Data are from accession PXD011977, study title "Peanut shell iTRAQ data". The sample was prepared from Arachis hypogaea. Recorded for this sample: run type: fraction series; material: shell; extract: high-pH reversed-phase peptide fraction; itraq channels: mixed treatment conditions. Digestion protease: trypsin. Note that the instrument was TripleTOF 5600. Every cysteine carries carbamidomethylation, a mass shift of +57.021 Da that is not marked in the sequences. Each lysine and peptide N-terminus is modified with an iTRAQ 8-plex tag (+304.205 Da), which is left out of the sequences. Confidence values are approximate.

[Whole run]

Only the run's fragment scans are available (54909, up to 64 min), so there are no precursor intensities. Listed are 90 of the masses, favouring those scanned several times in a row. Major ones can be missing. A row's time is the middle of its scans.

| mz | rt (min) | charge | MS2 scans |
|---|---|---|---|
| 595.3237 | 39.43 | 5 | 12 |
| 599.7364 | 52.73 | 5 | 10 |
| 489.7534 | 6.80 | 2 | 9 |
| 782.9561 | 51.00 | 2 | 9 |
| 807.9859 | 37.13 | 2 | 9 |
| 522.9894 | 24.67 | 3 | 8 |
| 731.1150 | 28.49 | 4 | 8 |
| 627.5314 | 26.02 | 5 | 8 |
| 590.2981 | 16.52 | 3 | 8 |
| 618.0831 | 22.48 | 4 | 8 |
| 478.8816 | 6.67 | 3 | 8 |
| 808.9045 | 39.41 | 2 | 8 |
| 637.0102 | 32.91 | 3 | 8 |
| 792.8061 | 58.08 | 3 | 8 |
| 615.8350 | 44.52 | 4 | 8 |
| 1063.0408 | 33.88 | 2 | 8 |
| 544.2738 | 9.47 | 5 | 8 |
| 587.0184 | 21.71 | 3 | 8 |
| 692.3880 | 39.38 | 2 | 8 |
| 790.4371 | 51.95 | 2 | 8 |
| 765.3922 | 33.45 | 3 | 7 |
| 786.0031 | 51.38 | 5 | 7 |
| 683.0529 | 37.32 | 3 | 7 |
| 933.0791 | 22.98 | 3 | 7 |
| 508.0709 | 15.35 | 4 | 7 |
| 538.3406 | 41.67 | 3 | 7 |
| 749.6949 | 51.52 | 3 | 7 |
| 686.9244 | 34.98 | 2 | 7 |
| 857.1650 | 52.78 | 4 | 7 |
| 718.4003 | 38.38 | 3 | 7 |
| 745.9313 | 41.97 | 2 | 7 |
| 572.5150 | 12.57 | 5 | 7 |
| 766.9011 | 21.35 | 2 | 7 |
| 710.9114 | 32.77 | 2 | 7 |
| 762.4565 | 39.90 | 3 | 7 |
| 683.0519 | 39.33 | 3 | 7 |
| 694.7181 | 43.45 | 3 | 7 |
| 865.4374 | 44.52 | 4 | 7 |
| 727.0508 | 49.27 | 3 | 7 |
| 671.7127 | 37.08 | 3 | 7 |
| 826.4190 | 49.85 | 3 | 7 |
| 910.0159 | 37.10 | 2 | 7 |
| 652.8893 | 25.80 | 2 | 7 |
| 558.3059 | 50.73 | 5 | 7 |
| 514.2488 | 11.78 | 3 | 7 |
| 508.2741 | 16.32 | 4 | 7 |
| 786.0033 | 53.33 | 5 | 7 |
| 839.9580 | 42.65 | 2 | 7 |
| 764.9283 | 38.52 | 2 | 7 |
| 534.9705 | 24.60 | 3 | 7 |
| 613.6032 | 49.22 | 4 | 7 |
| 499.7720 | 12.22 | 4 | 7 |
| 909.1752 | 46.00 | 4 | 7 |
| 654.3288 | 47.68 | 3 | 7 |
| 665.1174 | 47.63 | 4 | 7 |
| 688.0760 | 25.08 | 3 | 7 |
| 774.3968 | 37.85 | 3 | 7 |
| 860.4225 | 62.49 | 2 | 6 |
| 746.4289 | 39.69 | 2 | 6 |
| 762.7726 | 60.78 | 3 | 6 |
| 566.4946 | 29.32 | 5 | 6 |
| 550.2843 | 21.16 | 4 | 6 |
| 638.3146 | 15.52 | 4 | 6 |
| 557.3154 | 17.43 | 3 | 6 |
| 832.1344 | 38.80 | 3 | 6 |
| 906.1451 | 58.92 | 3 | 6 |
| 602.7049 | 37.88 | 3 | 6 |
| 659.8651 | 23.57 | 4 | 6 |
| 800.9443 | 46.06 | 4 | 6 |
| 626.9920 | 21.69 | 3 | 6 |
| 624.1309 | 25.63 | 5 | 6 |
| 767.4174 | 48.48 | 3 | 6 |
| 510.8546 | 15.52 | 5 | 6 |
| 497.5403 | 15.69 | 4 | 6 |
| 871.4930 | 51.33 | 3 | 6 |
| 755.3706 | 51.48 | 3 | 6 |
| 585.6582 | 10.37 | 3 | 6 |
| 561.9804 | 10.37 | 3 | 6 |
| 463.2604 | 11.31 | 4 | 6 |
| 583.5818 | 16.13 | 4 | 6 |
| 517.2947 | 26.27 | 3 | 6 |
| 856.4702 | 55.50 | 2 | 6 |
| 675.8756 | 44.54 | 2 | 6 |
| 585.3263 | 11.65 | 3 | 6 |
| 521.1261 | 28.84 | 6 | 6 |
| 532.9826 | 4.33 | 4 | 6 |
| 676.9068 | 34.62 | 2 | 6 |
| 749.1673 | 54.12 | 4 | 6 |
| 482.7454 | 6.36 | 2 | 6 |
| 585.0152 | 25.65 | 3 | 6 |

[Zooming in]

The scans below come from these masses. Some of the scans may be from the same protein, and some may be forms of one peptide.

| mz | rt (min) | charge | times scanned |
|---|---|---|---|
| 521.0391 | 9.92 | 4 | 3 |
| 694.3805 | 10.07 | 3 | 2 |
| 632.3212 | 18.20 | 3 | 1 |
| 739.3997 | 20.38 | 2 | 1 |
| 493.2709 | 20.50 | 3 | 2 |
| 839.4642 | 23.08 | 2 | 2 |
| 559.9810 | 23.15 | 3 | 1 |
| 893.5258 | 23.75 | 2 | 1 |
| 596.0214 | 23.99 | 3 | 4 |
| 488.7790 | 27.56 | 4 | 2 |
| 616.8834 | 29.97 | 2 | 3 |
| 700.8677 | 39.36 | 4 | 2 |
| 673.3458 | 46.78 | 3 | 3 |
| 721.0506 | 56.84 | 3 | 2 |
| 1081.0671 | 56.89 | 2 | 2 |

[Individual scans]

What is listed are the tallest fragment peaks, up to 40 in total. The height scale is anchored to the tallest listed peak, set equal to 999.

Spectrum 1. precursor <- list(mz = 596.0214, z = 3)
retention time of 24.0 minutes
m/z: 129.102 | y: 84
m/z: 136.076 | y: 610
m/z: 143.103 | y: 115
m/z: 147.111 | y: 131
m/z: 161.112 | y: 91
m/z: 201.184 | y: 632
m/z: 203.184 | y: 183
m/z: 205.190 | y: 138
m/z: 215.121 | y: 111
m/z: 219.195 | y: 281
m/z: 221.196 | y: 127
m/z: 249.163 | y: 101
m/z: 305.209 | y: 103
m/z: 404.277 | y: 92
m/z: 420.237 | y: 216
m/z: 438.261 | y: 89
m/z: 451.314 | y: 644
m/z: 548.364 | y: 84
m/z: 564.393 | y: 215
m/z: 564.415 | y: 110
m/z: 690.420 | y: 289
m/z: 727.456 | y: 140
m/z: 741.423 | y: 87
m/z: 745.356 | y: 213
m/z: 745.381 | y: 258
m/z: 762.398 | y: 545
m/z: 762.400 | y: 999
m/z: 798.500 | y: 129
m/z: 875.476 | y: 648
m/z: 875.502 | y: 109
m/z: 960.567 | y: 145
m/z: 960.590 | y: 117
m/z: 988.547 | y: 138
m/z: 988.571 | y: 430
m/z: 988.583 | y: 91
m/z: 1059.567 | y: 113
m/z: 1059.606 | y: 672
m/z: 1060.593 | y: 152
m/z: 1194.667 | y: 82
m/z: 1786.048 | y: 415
Rank 1: DRADLIAYLK
Certainty: very high, 99%
From: Cytochrome c domain-containing protein (Ahy_B04g073586, A0A444ZQR1)
Peak assignments:
762.400,b4
1059.606,b7
875.476,b5
451.314,y1
136.076,imm Y
988.571,b6
1786.048,precursor
745.381,b4-NH3
420.237,b1
564.393,y2
960.567,a6
727.456,y3
798.500,y4
305.209,tag ion

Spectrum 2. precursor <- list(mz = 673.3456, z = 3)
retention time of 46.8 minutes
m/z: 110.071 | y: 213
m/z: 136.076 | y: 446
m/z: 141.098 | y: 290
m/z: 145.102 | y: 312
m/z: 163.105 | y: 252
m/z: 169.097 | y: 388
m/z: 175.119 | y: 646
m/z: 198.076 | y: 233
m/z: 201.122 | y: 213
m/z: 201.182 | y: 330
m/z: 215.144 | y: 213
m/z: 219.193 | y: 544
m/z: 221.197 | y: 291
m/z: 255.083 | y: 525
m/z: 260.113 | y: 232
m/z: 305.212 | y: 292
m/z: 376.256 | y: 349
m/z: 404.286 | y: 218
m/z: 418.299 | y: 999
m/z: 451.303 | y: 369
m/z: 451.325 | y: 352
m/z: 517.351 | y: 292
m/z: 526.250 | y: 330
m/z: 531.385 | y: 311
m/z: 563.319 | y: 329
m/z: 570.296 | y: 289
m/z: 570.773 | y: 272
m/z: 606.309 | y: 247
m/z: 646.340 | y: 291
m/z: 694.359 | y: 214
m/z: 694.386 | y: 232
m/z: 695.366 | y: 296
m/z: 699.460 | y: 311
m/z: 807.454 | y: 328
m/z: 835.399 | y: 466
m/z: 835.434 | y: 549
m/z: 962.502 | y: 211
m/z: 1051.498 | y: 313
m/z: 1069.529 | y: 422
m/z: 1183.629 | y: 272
Rank 1: RDGSDFSAAIMGALFR
Certainty: high, 90%
From: ACT domain-containing protein (Ahy_B03g068763, A0A445AAT5)
Peak assignments:
175.119,y1
835.434,b5
1069.529,b7
526.250,b7-H2O²⁺
563.319,y5
807.454,y7
1051.498,b7-H2O
305.212,tag ion
570.773,b8²⁺
1183.629,y11
606.309,b9²⁺
694.359,y6

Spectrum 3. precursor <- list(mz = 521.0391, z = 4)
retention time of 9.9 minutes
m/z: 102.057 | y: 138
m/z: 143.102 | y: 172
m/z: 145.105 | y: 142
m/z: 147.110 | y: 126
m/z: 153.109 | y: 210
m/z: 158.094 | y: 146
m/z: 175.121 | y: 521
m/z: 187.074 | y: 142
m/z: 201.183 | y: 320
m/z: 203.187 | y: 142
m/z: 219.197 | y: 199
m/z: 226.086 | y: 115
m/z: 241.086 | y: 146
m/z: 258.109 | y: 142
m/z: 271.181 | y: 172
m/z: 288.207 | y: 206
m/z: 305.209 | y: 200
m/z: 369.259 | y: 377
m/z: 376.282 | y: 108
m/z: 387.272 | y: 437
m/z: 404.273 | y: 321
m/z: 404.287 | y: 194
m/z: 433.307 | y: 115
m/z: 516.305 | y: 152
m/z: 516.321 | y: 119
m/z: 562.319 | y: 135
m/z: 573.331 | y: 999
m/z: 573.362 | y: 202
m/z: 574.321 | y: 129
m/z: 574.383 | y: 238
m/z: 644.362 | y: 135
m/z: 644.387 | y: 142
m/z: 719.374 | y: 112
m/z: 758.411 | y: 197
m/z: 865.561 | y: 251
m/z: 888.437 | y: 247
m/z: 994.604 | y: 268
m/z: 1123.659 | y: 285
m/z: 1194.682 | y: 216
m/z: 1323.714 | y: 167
Rank 1: KQEEAENAGEVLR
Certainty: very high, 99%
From: ACT domain-containing protein (Ahy_B03g068763, A0A445AAT5)
Peak assignments:
573.331,y5
175.121,y1
387.272,y3
369.259,b1²⁺
1123.659,b4
994.604,b3
865.561,b2
1194.682,b5
288.207,y2
305.209,tag ion
758.411,y7
271.181,y2-NH3
1323.714,b6
158.094,y1-NH3
258.109,internal-QE
562.319,b4²⁺
644.362,y6
516.321,y4

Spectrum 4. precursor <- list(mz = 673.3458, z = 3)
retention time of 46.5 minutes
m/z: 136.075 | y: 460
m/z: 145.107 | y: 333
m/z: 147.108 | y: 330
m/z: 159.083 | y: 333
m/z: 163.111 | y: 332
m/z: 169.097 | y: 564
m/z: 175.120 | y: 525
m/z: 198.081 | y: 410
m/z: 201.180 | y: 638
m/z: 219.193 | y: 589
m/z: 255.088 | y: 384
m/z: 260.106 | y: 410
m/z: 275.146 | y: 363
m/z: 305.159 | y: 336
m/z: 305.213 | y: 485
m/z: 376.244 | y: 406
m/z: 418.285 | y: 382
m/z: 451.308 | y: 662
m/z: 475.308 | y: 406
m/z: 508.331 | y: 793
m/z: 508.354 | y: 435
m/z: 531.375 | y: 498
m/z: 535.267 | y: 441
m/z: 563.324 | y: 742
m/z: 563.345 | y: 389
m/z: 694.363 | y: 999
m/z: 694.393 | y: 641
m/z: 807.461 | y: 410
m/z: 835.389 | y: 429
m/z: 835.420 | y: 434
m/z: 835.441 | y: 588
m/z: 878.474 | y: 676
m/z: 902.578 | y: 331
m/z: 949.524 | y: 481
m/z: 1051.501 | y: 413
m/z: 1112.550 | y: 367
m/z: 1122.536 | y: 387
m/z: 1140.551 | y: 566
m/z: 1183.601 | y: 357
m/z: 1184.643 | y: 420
Same precursor as scan 2 and at about the same time. Recurring here: that scan's b5, y1, y5, y6 and y7.
Rank 1: RDGSDFSAAIMGALFR
Certainty: high, 90%
From: ACT domain-containing protein (Ahy_B03g068763, A0A445AAT5)
Peak assignments:
694.363,y6
563.324,y5
878.474,y8
1140.551,b8
175.120,y1
305.213,tag ion
949.524,y9
535.267,b7²⁺
835.420,b5
1051.501,b7-H2O
260.106,internal-MGA
807.461,y7
1122.536,b8-H2O
1183.601,y11
305.159,y2-NH3

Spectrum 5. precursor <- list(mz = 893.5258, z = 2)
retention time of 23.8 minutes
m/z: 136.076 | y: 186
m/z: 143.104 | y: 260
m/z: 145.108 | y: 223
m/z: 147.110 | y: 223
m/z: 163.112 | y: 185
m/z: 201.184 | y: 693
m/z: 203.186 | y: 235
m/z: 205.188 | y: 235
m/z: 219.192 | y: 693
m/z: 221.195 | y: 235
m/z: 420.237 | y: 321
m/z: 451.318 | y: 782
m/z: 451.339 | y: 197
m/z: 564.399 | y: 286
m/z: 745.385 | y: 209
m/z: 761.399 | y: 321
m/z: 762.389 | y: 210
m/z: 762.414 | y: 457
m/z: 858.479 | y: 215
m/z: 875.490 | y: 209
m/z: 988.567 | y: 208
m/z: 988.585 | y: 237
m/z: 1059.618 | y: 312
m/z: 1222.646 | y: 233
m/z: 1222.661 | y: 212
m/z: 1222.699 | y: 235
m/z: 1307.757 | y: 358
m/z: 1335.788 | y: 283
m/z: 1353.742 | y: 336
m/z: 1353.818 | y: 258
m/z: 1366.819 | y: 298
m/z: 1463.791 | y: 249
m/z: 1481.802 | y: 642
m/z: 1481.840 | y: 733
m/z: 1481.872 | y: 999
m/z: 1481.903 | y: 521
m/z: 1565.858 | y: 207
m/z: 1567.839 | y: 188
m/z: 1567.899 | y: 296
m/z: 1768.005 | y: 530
Same neutral mass as scan 1, at another charge and at about the same time. The peaks in common include that scan's b1, b4, b5, b6, b7, y1 and y2.
Rank 1: DRADLIAYLK
Certainty: very high, 99%
From: Cytochrome c domain-containing protein (Ahy_B04g073586, A0A444ZQR1)
Peak assignments:
451.318,y1
762.414,b4
420.237,b1
1059.618,b7
1366.819,y9
564.399,y2
858.479,b5-NH3
1222.661,b8
745.385,b4-NH3
875.490,b5
988.567,b6
136.076,imm Y

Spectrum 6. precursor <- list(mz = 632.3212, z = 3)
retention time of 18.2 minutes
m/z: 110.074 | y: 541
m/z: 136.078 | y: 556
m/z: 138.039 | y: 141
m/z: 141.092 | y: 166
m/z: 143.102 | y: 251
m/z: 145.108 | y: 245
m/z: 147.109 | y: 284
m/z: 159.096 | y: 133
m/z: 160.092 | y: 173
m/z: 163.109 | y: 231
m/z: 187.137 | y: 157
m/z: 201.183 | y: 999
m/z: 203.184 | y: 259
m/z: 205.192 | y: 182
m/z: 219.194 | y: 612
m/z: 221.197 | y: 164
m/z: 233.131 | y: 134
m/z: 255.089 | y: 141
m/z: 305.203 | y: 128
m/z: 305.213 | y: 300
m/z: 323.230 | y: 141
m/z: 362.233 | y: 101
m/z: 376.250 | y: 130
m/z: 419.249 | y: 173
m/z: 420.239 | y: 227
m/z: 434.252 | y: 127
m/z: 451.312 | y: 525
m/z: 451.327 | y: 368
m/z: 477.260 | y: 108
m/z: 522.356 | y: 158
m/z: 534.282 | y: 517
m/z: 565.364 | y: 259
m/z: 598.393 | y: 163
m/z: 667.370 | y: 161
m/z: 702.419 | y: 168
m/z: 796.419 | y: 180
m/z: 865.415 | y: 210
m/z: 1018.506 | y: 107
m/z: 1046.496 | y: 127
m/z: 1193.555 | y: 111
Rank 1: NDVYSYFHNK
Certainty: high, 90%
From: Leucine-rich repeat-containing N-terminal plant-type domain-containing protein (Ahy_A06g026677, A0A445CLA4)
Peak assignments:
136.078,imm Y
110.074,imm H
451.312,y1
534.282,b2
305.213,tag ion
565.364,y2
865.415,b5-H2O
796.419,b4
419.249,b1
702.419,y3
1046.496,b6
1193.555,b7
1018.506,a6

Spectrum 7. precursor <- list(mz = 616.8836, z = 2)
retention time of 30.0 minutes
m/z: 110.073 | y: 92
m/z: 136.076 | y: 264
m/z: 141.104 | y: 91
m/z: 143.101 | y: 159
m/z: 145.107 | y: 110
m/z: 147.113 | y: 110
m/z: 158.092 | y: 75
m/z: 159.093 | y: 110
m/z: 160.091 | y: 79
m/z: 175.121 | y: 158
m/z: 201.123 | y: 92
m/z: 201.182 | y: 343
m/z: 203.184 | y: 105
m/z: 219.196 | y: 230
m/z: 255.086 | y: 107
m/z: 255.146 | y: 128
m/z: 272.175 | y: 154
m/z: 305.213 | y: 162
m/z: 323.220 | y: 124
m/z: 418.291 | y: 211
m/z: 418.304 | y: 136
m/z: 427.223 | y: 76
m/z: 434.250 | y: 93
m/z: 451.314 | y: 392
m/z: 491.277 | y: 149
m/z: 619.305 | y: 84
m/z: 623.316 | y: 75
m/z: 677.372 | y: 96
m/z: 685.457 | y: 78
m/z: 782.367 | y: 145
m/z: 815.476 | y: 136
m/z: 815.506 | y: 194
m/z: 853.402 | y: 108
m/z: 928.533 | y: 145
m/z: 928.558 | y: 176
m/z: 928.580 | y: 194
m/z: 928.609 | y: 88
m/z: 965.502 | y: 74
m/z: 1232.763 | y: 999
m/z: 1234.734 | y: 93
Rank 1: IMVTLVPR
Certainty: high, 90%
From: Tyrosinase copper-binding domain-containing protein (Ahy_B10g101019, A0A444WYK0)
Peak assignments:
1232.763,precursor
418.291,b1
305.213,tag ion
175.121,y1
272.175,y2
815.476,y7
255.146,y2-NH3
158.092,y1-NH3

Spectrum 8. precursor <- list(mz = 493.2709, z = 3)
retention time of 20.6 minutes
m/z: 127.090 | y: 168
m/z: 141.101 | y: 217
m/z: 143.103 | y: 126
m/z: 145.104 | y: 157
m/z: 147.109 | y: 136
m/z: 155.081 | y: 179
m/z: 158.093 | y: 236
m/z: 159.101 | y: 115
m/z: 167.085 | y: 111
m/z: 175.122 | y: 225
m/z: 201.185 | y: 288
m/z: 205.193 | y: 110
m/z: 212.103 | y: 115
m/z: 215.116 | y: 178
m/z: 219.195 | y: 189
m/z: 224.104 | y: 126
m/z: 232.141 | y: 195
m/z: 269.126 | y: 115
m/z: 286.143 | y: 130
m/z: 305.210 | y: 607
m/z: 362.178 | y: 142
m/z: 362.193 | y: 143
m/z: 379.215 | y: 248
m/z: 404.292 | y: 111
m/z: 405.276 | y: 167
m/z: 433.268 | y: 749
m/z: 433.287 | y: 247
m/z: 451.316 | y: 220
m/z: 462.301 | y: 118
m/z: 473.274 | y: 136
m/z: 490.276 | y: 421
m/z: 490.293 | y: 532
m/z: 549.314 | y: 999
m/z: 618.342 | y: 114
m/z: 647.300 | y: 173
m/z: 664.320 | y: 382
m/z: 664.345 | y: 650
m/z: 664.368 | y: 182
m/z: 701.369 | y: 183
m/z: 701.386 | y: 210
Rank 1: QGPNLN[Deamidated]GLFGR
Certainty: very high, 99%
From: Cytochrome c domain-containing protein (Ahy_B04g073586, A0A444ZQR1)
Peak assignments:
549.314,y5
433.268,b1
664.345,y6
305.210,tag ion
490.293,b2
379.215,y3
158.093,y1-NH3
175.122,y1
701.386,b4
232.141,y2
155.081,internal-GP
215.116,y2-NH3
405.276,a1
362.178,y3-NH3
473.274,b2-NH3
462.301,a2
269.126,internal-GPN
212.103,internal-PN

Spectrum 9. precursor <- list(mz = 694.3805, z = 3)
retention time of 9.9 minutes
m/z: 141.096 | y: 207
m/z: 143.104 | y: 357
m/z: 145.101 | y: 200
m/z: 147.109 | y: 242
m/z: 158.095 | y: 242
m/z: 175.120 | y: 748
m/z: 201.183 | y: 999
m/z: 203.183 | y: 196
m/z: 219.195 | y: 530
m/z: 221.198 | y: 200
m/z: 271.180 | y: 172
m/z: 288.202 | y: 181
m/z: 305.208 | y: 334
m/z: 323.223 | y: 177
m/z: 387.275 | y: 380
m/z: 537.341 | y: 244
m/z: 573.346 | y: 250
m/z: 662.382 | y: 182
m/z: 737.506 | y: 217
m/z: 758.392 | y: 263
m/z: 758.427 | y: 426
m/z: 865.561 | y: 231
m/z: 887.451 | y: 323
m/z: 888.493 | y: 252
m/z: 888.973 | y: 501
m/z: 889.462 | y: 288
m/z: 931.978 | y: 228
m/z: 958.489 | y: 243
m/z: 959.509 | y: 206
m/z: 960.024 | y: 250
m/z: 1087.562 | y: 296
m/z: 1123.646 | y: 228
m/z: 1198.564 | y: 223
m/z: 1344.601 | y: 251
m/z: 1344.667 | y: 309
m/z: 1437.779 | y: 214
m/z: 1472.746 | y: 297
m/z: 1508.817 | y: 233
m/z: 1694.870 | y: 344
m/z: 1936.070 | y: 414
Same neutral mass as scan 3, at another charge and at about the same time. Recurring here: scan 3's b2, b4, y1, y2, y3 and y7.
Rank 1: KQEEAENAGEVLR
Certainty: very high, 99%
From: ACT domain-containing protein (Ahy_B03g068763, A0A445AAT5)
Peak assignments:
175.120,y1
888.973,b11-NH3²⁺
758.427,y7
387.275,y3
1694.870,b10
887.451,y8
573.346,y5
958.489,y9
158.095,y1-NH3
1508.817,b8
865.561,b2
1123.646,b4
1198.564,y11-H2O
737.506,b1
1437.779,b7
662.382,b6²⁺
288.202,y2
271.180,y2-NH3

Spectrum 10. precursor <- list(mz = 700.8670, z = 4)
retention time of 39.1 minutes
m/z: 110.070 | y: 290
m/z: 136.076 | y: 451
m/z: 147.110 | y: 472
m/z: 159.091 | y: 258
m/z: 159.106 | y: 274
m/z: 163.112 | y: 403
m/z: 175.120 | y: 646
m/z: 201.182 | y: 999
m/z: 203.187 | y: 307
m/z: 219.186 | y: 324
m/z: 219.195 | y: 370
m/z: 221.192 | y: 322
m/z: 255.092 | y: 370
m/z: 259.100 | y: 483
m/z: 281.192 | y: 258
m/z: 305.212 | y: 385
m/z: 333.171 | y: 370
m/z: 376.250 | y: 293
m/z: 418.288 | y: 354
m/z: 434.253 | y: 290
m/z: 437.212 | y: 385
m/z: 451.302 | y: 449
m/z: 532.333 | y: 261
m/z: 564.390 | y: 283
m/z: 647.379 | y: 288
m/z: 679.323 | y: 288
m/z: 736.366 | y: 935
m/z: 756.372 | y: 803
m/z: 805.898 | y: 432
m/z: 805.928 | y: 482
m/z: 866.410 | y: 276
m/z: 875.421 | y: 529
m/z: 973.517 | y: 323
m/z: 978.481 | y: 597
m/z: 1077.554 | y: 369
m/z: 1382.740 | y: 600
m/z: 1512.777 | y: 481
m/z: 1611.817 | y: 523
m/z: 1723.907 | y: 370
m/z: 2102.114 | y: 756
Rank 1: EKEEEEEVLVIEGIEFDR
Certainty: high, 90%
From: Tyrosinase copper-binding domain-containing protein (Ahy_B10g101019, A0A444WYK0)
Peak assignments:
736.366,y6
175.120,y1
1382.740,b6
978.481,y8
805.928,b8²⁺
305.212,tag ion
437.212,y3
1723.907,b9
1077.554,y9
434.253,b1

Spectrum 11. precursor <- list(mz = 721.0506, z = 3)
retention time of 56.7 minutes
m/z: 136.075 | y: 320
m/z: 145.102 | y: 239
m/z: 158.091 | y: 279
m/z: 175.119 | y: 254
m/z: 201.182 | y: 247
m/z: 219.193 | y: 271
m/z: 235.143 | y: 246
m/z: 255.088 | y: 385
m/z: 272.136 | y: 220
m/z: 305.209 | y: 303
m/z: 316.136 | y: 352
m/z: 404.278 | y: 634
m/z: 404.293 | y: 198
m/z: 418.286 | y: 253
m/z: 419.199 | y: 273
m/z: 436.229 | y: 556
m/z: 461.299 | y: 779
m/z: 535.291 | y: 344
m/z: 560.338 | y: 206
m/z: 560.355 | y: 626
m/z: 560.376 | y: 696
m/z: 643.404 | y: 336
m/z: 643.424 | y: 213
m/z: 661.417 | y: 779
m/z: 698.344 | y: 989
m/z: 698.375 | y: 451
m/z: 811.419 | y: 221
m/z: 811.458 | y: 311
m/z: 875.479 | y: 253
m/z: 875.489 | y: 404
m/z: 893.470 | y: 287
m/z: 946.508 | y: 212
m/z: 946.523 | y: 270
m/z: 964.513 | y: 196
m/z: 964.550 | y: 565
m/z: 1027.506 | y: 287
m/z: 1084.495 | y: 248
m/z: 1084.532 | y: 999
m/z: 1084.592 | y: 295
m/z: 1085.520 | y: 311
Rank 1: VGVTMTAIGDTIYVFGGR
Certainty: very high, 99%
From: Nitrile-specifier protein (Ahy_B04g068970, A0A444ZBG5)
Peak assignments:
1084.532,y10
461.299,b2
661.417,b4
560.376,b3
404.278,b1
964.550,b7
436.229,y4
698.375,y6
875.489,b6-H2O
535.291,y5
643.404,b4-H2O
136.075,imm Y
811.458,y7
1027.506,y9
158.091,y1-NH3
419.199,y4-NH3
946.523,b7-H2O
175.119,y1
272.136,y3-NH3

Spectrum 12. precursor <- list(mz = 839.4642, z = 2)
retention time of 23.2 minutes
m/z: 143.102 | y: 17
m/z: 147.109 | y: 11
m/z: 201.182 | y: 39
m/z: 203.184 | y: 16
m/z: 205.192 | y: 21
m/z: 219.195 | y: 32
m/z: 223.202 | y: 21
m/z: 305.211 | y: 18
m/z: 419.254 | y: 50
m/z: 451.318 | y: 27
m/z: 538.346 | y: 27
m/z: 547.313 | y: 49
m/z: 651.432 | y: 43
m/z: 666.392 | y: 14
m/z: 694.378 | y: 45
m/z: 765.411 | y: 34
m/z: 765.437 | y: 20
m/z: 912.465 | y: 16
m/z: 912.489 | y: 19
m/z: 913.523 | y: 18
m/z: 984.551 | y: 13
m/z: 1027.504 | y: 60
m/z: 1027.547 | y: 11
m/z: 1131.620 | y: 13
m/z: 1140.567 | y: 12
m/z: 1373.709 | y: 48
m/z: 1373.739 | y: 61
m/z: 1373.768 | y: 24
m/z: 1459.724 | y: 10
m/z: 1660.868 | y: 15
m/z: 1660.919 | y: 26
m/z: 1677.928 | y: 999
Rank 1: NQFAFDLSK
Certainty: very high, 99%
From: Leucine-rich repeat-containing N-terminal plant-type domain-containing protein (Ahy_A06g026677, A0A445CLA4)
Peak assignments:
1677.928,precursor
1027.504,b6
419.254,b1
547.313,b2
694.378,b3
651.432,y3
765.411,b4
538.346,y2
451.318,y1
912.489,b5
305.211,tag ion
913.523,y5
666.392,a3
984.551,y6
1131.620,y7

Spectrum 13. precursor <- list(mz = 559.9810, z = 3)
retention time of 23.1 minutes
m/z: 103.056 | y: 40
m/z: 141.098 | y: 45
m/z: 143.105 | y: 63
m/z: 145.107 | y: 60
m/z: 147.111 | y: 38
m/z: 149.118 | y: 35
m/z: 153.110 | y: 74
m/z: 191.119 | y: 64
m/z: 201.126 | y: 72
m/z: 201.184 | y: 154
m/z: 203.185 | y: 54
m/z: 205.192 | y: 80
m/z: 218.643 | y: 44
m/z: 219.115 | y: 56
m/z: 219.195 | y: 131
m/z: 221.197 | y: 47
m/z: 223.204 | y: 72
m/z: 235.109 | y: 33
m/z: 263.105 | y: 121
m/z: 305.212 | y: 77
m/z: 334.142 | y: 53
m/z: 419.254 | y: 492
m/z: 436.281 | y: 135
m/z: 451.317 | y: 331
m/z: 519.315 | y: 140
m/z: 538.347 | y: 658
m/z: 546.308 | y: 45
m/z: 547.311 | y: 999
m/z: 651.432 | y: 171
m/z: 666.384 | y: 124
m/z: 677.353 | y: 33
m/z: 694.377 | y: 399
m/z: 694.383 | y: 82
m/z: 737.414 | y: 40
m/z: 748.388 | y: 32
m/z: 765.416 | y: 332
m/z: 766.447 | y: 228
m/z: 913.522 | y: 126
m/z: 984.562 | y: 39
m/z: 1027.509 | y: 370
Same neutral mass as scan 12, in a different charge state and at about the same time. The peaks in common include scan 12's b3, b4, b6, y1, y2, y3, y5 and y6.
Rank 1: NQFAFDLSK
Certainty: very high, 99%
From: Leucine-rich repeat-containing N-terminal plant-type domain-containing protein (Ahy_A06g026677, A0A445CLA4)
Peak assignments:
547.311,b2
538.347,y2
419.254,b1
1027.509,b6
765.416,b4
451.317,y1
651.432,y3
519.315,a2
913.522,y5
666.384,a3
694.383,b3
305.212,tag ion
984.562,y6
677.353,b3-NH3
748.388,b4-NH3

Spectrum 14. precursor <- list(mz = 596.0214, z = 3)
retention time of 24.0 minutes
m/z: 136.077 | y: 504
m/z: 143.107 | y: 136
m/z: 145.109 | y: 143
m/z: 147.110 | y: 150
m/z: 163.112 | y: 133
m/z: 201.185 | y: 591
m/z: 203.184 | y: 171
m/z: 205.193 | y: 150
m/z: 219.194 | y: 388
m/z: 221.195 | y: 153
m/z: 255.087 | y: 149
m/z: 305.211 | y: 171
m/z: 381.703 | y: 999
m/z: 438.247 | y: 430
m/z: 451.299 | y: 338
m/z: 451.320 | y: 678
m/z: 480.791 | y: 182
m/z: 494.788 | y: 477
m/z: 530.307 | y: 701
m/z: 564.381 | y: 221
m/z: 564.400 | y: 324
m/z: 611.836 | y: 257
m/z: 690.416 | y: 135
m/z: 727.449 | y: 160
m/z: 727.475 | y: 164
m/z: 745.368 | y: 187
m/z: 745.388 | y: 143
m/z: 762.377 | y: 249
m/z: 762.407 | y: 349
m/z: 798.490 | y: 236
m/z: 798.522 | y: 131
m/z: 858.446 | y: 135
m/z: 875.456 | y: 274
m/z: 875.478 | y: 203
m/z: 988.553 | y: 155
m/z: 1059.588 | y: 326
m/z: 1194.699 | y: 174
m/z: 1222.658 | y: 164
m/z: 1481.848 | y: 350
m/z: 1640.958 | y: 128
Same precursor as scan 1 and at about the same time. The peaks in common include that scan's b4, b5, y1, y2 and y4.
Rank 1: DRADLIAYLK
Certainty: very high, 99%
From: Cytochrome c domain-containing protein (Ahy_B04g073586, A0A444ZQR1)
Peak assignments:
381.703,b4²⁺
530.307,b7²⁺
451.320,y1
136.077,imm Y
494.788,b6²⁺
438.247,b5²⁺
762.407,b4
564.400,y2
611.836,b8²⁺
798.490,y4
875.478,b5
305.211,tag ion
1222.658,b8
727.475,y3
745.388,b4-NH3
858.446,b5-NH3

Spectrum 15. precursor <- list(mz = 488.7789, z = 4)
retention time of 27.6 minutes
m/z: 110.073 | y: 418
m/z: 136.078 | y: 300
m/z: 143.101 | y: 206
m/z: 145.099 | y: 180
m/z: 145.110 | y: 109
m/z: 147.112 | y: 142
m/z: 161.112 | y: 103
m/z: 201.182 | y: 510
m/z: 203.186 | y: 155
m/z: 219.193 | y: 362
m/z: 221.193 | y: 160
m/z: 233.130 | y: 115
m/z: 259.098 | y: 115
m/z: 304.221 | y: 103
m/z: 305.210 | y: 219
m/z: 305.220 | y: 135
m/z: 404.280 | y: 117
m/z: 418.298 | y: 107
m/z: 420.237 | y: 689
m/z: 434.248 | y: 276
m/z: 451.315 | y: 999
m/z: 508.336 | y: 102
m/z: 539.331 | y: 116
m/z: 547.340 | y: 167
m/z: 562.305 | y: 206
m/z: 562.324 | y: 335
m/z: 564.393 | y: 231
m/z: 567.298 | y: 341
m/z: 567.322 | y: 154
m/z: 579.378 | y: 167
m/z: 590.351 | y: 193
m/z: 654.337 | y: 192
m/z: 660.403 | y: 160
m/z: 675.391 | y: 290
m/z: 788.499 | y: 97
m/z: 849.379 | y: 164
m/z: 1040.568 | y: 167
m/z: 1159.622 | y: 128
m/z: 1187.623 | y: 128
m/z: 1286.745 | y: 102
Rank 1: DFVDTLLQHQK
Certainty: very high, 98%
From: Cytochrome P450 (Ahy_B03g068706, A0A445AAL9)
Peak assignments:
451.315,y1
420.237,b1
110.073,imm H
567.298,b2
305.210,tag ion
579.378,y2
1286.745,y8

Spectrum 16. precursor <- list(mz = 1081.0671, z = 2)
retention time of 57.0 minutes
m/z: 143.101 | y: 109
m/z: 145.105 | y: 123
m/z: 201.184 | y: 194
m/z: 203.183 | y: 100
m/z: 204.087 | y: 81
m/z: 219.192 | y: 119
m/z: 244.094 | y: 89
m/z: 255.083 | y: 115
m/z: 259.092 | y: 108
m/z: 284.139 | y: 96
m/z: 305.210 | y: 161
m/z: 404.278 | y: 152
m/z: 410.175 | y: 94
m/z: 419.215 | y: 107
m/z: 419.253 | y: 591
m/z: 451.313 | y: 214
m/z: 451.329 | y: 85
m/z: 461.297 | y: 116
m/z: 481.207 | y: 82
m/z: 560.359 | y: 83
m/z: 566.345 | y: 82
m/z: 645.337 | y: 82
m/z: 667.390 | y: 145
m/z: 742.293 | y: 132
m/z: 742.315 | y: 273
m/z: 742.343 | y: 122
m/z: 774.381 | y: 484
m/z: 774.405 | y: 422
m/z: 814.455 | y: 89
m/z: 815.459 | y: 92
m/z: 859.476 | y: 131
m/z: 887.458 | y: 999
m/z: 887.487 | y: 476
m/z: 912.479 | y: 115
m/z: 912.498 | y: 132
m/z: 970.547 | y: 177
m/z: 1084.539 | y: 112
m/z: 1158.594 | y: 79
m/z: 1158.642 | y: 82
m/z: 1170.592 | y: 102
The same neutral mass as scan 11, at another charge and at about the same time. Shared peaks include scan 11's b1, b2 and y10.
Rank 1: VGVTMTAIGDTIYVFGGR
Certainty: low, 60%
From: Nitrile-specifier protein (Ahy_B04g068970, A0A444ZBG5), if the peptide is right
Peak assignments:
404.278,b1
912.498,y8
461.297,b2
1084.539,y10

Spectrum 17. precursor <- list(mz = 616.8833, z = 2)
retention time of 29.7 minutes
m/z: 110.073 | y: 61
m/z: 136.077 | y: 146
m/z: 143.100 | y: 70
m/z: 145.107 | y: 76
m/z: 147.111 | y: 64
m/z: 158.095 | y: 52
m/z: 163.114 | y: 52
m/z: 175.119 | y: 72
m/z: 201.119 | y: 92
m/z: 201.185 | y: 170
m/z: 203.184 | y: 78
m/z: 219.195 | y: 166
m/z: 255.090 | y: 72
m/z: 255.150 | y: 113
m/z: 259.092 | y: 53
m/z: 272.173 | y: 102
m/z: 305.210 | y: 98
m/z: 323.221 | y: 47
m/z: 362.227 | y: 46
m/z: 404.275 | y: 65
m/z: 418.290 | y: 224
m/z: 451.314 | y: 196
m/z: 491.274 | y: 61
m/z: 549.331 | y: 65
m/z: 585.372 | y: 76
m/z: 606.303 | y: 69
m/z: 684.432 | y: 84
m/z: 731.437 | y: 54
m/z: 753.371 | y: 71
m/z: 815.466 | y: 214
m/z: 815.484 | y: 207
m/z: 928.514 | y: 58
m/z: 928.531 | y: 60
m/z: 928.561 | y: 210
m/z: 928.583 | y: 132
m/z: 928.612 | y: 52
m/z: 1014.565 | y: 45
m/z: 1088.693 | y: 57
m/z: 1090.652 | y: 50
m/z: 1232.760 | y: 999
The same precursor as scan 7 and at about the same time. Recurring here: that scan's b1, y1, y2 and y7.
Rank 1: IMVTLVPR
Certainty: very high, 99%
From: Tyrosinase copper-binding domain-containing protein (Ahy_B10g101019, A0A444WYK0)
Peak assignments:
418.290,b1
815.484,y7
255.150,y2-NH3
272.173,y2
305.210,tag ion
684.432,y6
585.372,y5
175.119,y1
549.331,b2
731.437,b4-H2O
158.095,y1-NH3

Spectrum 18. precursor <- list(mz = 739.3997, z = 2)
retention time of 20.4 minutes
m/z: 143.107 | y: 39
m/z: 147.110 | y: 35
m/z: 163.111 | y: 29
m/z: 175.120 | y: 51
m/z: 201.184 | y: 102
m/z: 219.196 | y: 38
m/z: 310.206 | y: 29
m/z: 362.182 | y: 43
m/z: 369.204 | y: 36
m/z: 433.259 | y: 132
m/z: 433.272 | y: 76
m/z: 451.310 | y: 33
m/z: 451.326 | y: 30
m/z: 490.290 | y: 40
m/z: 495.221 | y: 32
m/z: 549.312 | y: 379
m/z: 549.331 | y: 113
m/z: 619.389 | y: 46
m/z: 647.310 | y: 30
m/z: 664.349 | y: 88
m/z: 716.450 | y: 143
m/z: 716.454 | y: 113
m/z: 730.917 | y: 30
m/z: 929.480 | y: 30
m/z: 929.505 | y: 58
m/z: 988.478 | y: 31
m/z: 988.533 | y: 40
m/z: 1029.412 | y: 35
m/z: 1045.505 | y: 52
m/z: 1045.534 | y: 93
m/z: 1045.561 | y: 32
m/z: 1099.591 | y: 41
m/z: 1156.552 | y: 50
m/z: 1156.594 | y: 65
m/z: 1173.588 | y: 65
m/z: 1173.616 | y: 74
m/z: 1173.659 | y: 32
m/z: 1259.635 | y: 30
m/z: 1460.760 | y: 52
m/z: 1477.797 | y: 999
The same neutral mass as scan 8, in a different charge state and at about the same time. Shared peaks include scan 8's b1, b2, y1, y5 and y6.
Rank 1: QGPNLN[Deamidated]GLFGR
Certainty: very high, 99%
From: Cytochrome c domain-containing protein (Ahy_B04g073586, A0A444ZQR1)
Peak assignments:
549.312,y5
1045.534,y10
664.349,y6
433.272,b1
929.505,b6
175.120,y1
362.182,y3-NH3
1099.591,b8
988.533,y9
490.290,b2
647.310,y6-NH3

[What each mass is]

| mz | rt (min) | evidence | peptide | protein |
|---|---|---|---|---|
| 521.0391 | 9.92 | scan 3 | KQEEAENAGEVLR | ACT domain-containing protein (A0A445AAT5) |
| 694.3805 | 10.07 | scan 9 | KQEEAENAGEVLR | ACT domain-containing protein (A0A445AAT5) |
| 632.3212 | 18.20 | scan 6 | NDVYSYFHNK | Leucine-rich repeat-containing N-terminal plant-type domain-containing protein (A0A445CLA4) |
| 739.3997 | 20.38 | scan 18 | QGPNLN[Deamidated]GLFGR | Cytochrome c domain-containing protein (A0A444ZQR1) |
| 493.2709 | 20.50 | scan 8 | QGPNLN[Deamidated]GLFGR | Cytochrome c domain-containing protein (A0A444ZQR1) |
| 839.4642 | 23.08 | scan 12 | NQFAFDLSK | Leucine-rich repeat-containing N-terminal plant-type domain-containing protein (A0A445CLA4) |
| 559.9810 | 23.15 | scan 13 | NQFAFDLSK | Leucine-rich repeat-containing N-terminal plant-type domain-containing protein (A0A445CLA4) |
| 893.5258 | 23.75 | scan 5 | DRADLIAYLK | Cytochrome c domain-containing protein (A0A444ZQR1) |
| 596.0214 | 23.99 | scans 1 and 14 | DRADLIAYLK | Cytochrome c domain-containing protein (A0A444ZQR1) |
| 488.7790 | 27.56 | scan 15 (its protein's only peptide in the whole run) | DFVDTLLQHQK | Cytochrome P450 (A0A445AAL9) (rests on one peptide) |
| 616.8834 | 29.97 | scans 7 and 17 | IMVTLVPR | Tyrosinase copper-binding domain-containing protein (A0A444WYK0) |
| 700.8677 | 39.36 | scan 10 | EKEEEEEVLVIEGIEFDR | Tyrosinase copper-binding domain-containing protein (A0A444WYK0) |
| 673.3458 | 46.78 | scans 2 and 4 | RDGSDFSAAIMGALFR | ACT domain-containing protein (A0A445AAT5) |
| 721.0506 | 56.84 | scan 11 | VGVTMTAIGDTIYVFGGR | Nitrile-specifier protein (A0A444ZBG5) |
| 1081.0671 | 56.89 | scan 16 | VGVTMTAIGDTIYVFGGR (uncertain) | Nitrile-specifier protein (A0A444ZBG5), if the peptide is right |

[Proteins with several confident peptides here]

- Scans 1, 5, 8, 14 and 18: 2 peptides of Cytochrome c domain-containing protein (Ahy_B04g073586, A0A444ZQR1). These scans cover residues 37-47 and 99-108 of its 113 residues.
- Scans 2, 3, 4 and 9: 2 peptides of ACT domain-containing protein (Ahy_B03g068763, A0A445AAT5). These scans cover residues 305-320 and 842-854 of its 932 residues.
- Scans 6, 12 and 13: 2 peptides of Leucine-rich repeat-containing N-terminal plant-type domain-containing protein (Ahy_A06g026677, A0A445CLA4). These scans cover residues 252-260 and 314-323 of its 335 residues.
- Scans 7, 10 and 17: 2 peptides of Tyrosinase copper-binding domain-containing protein (Ahy_B10g101019, A0A444WYK0). These scans cover residues 1348-1365 and 1431-1438 of its 1456 residues.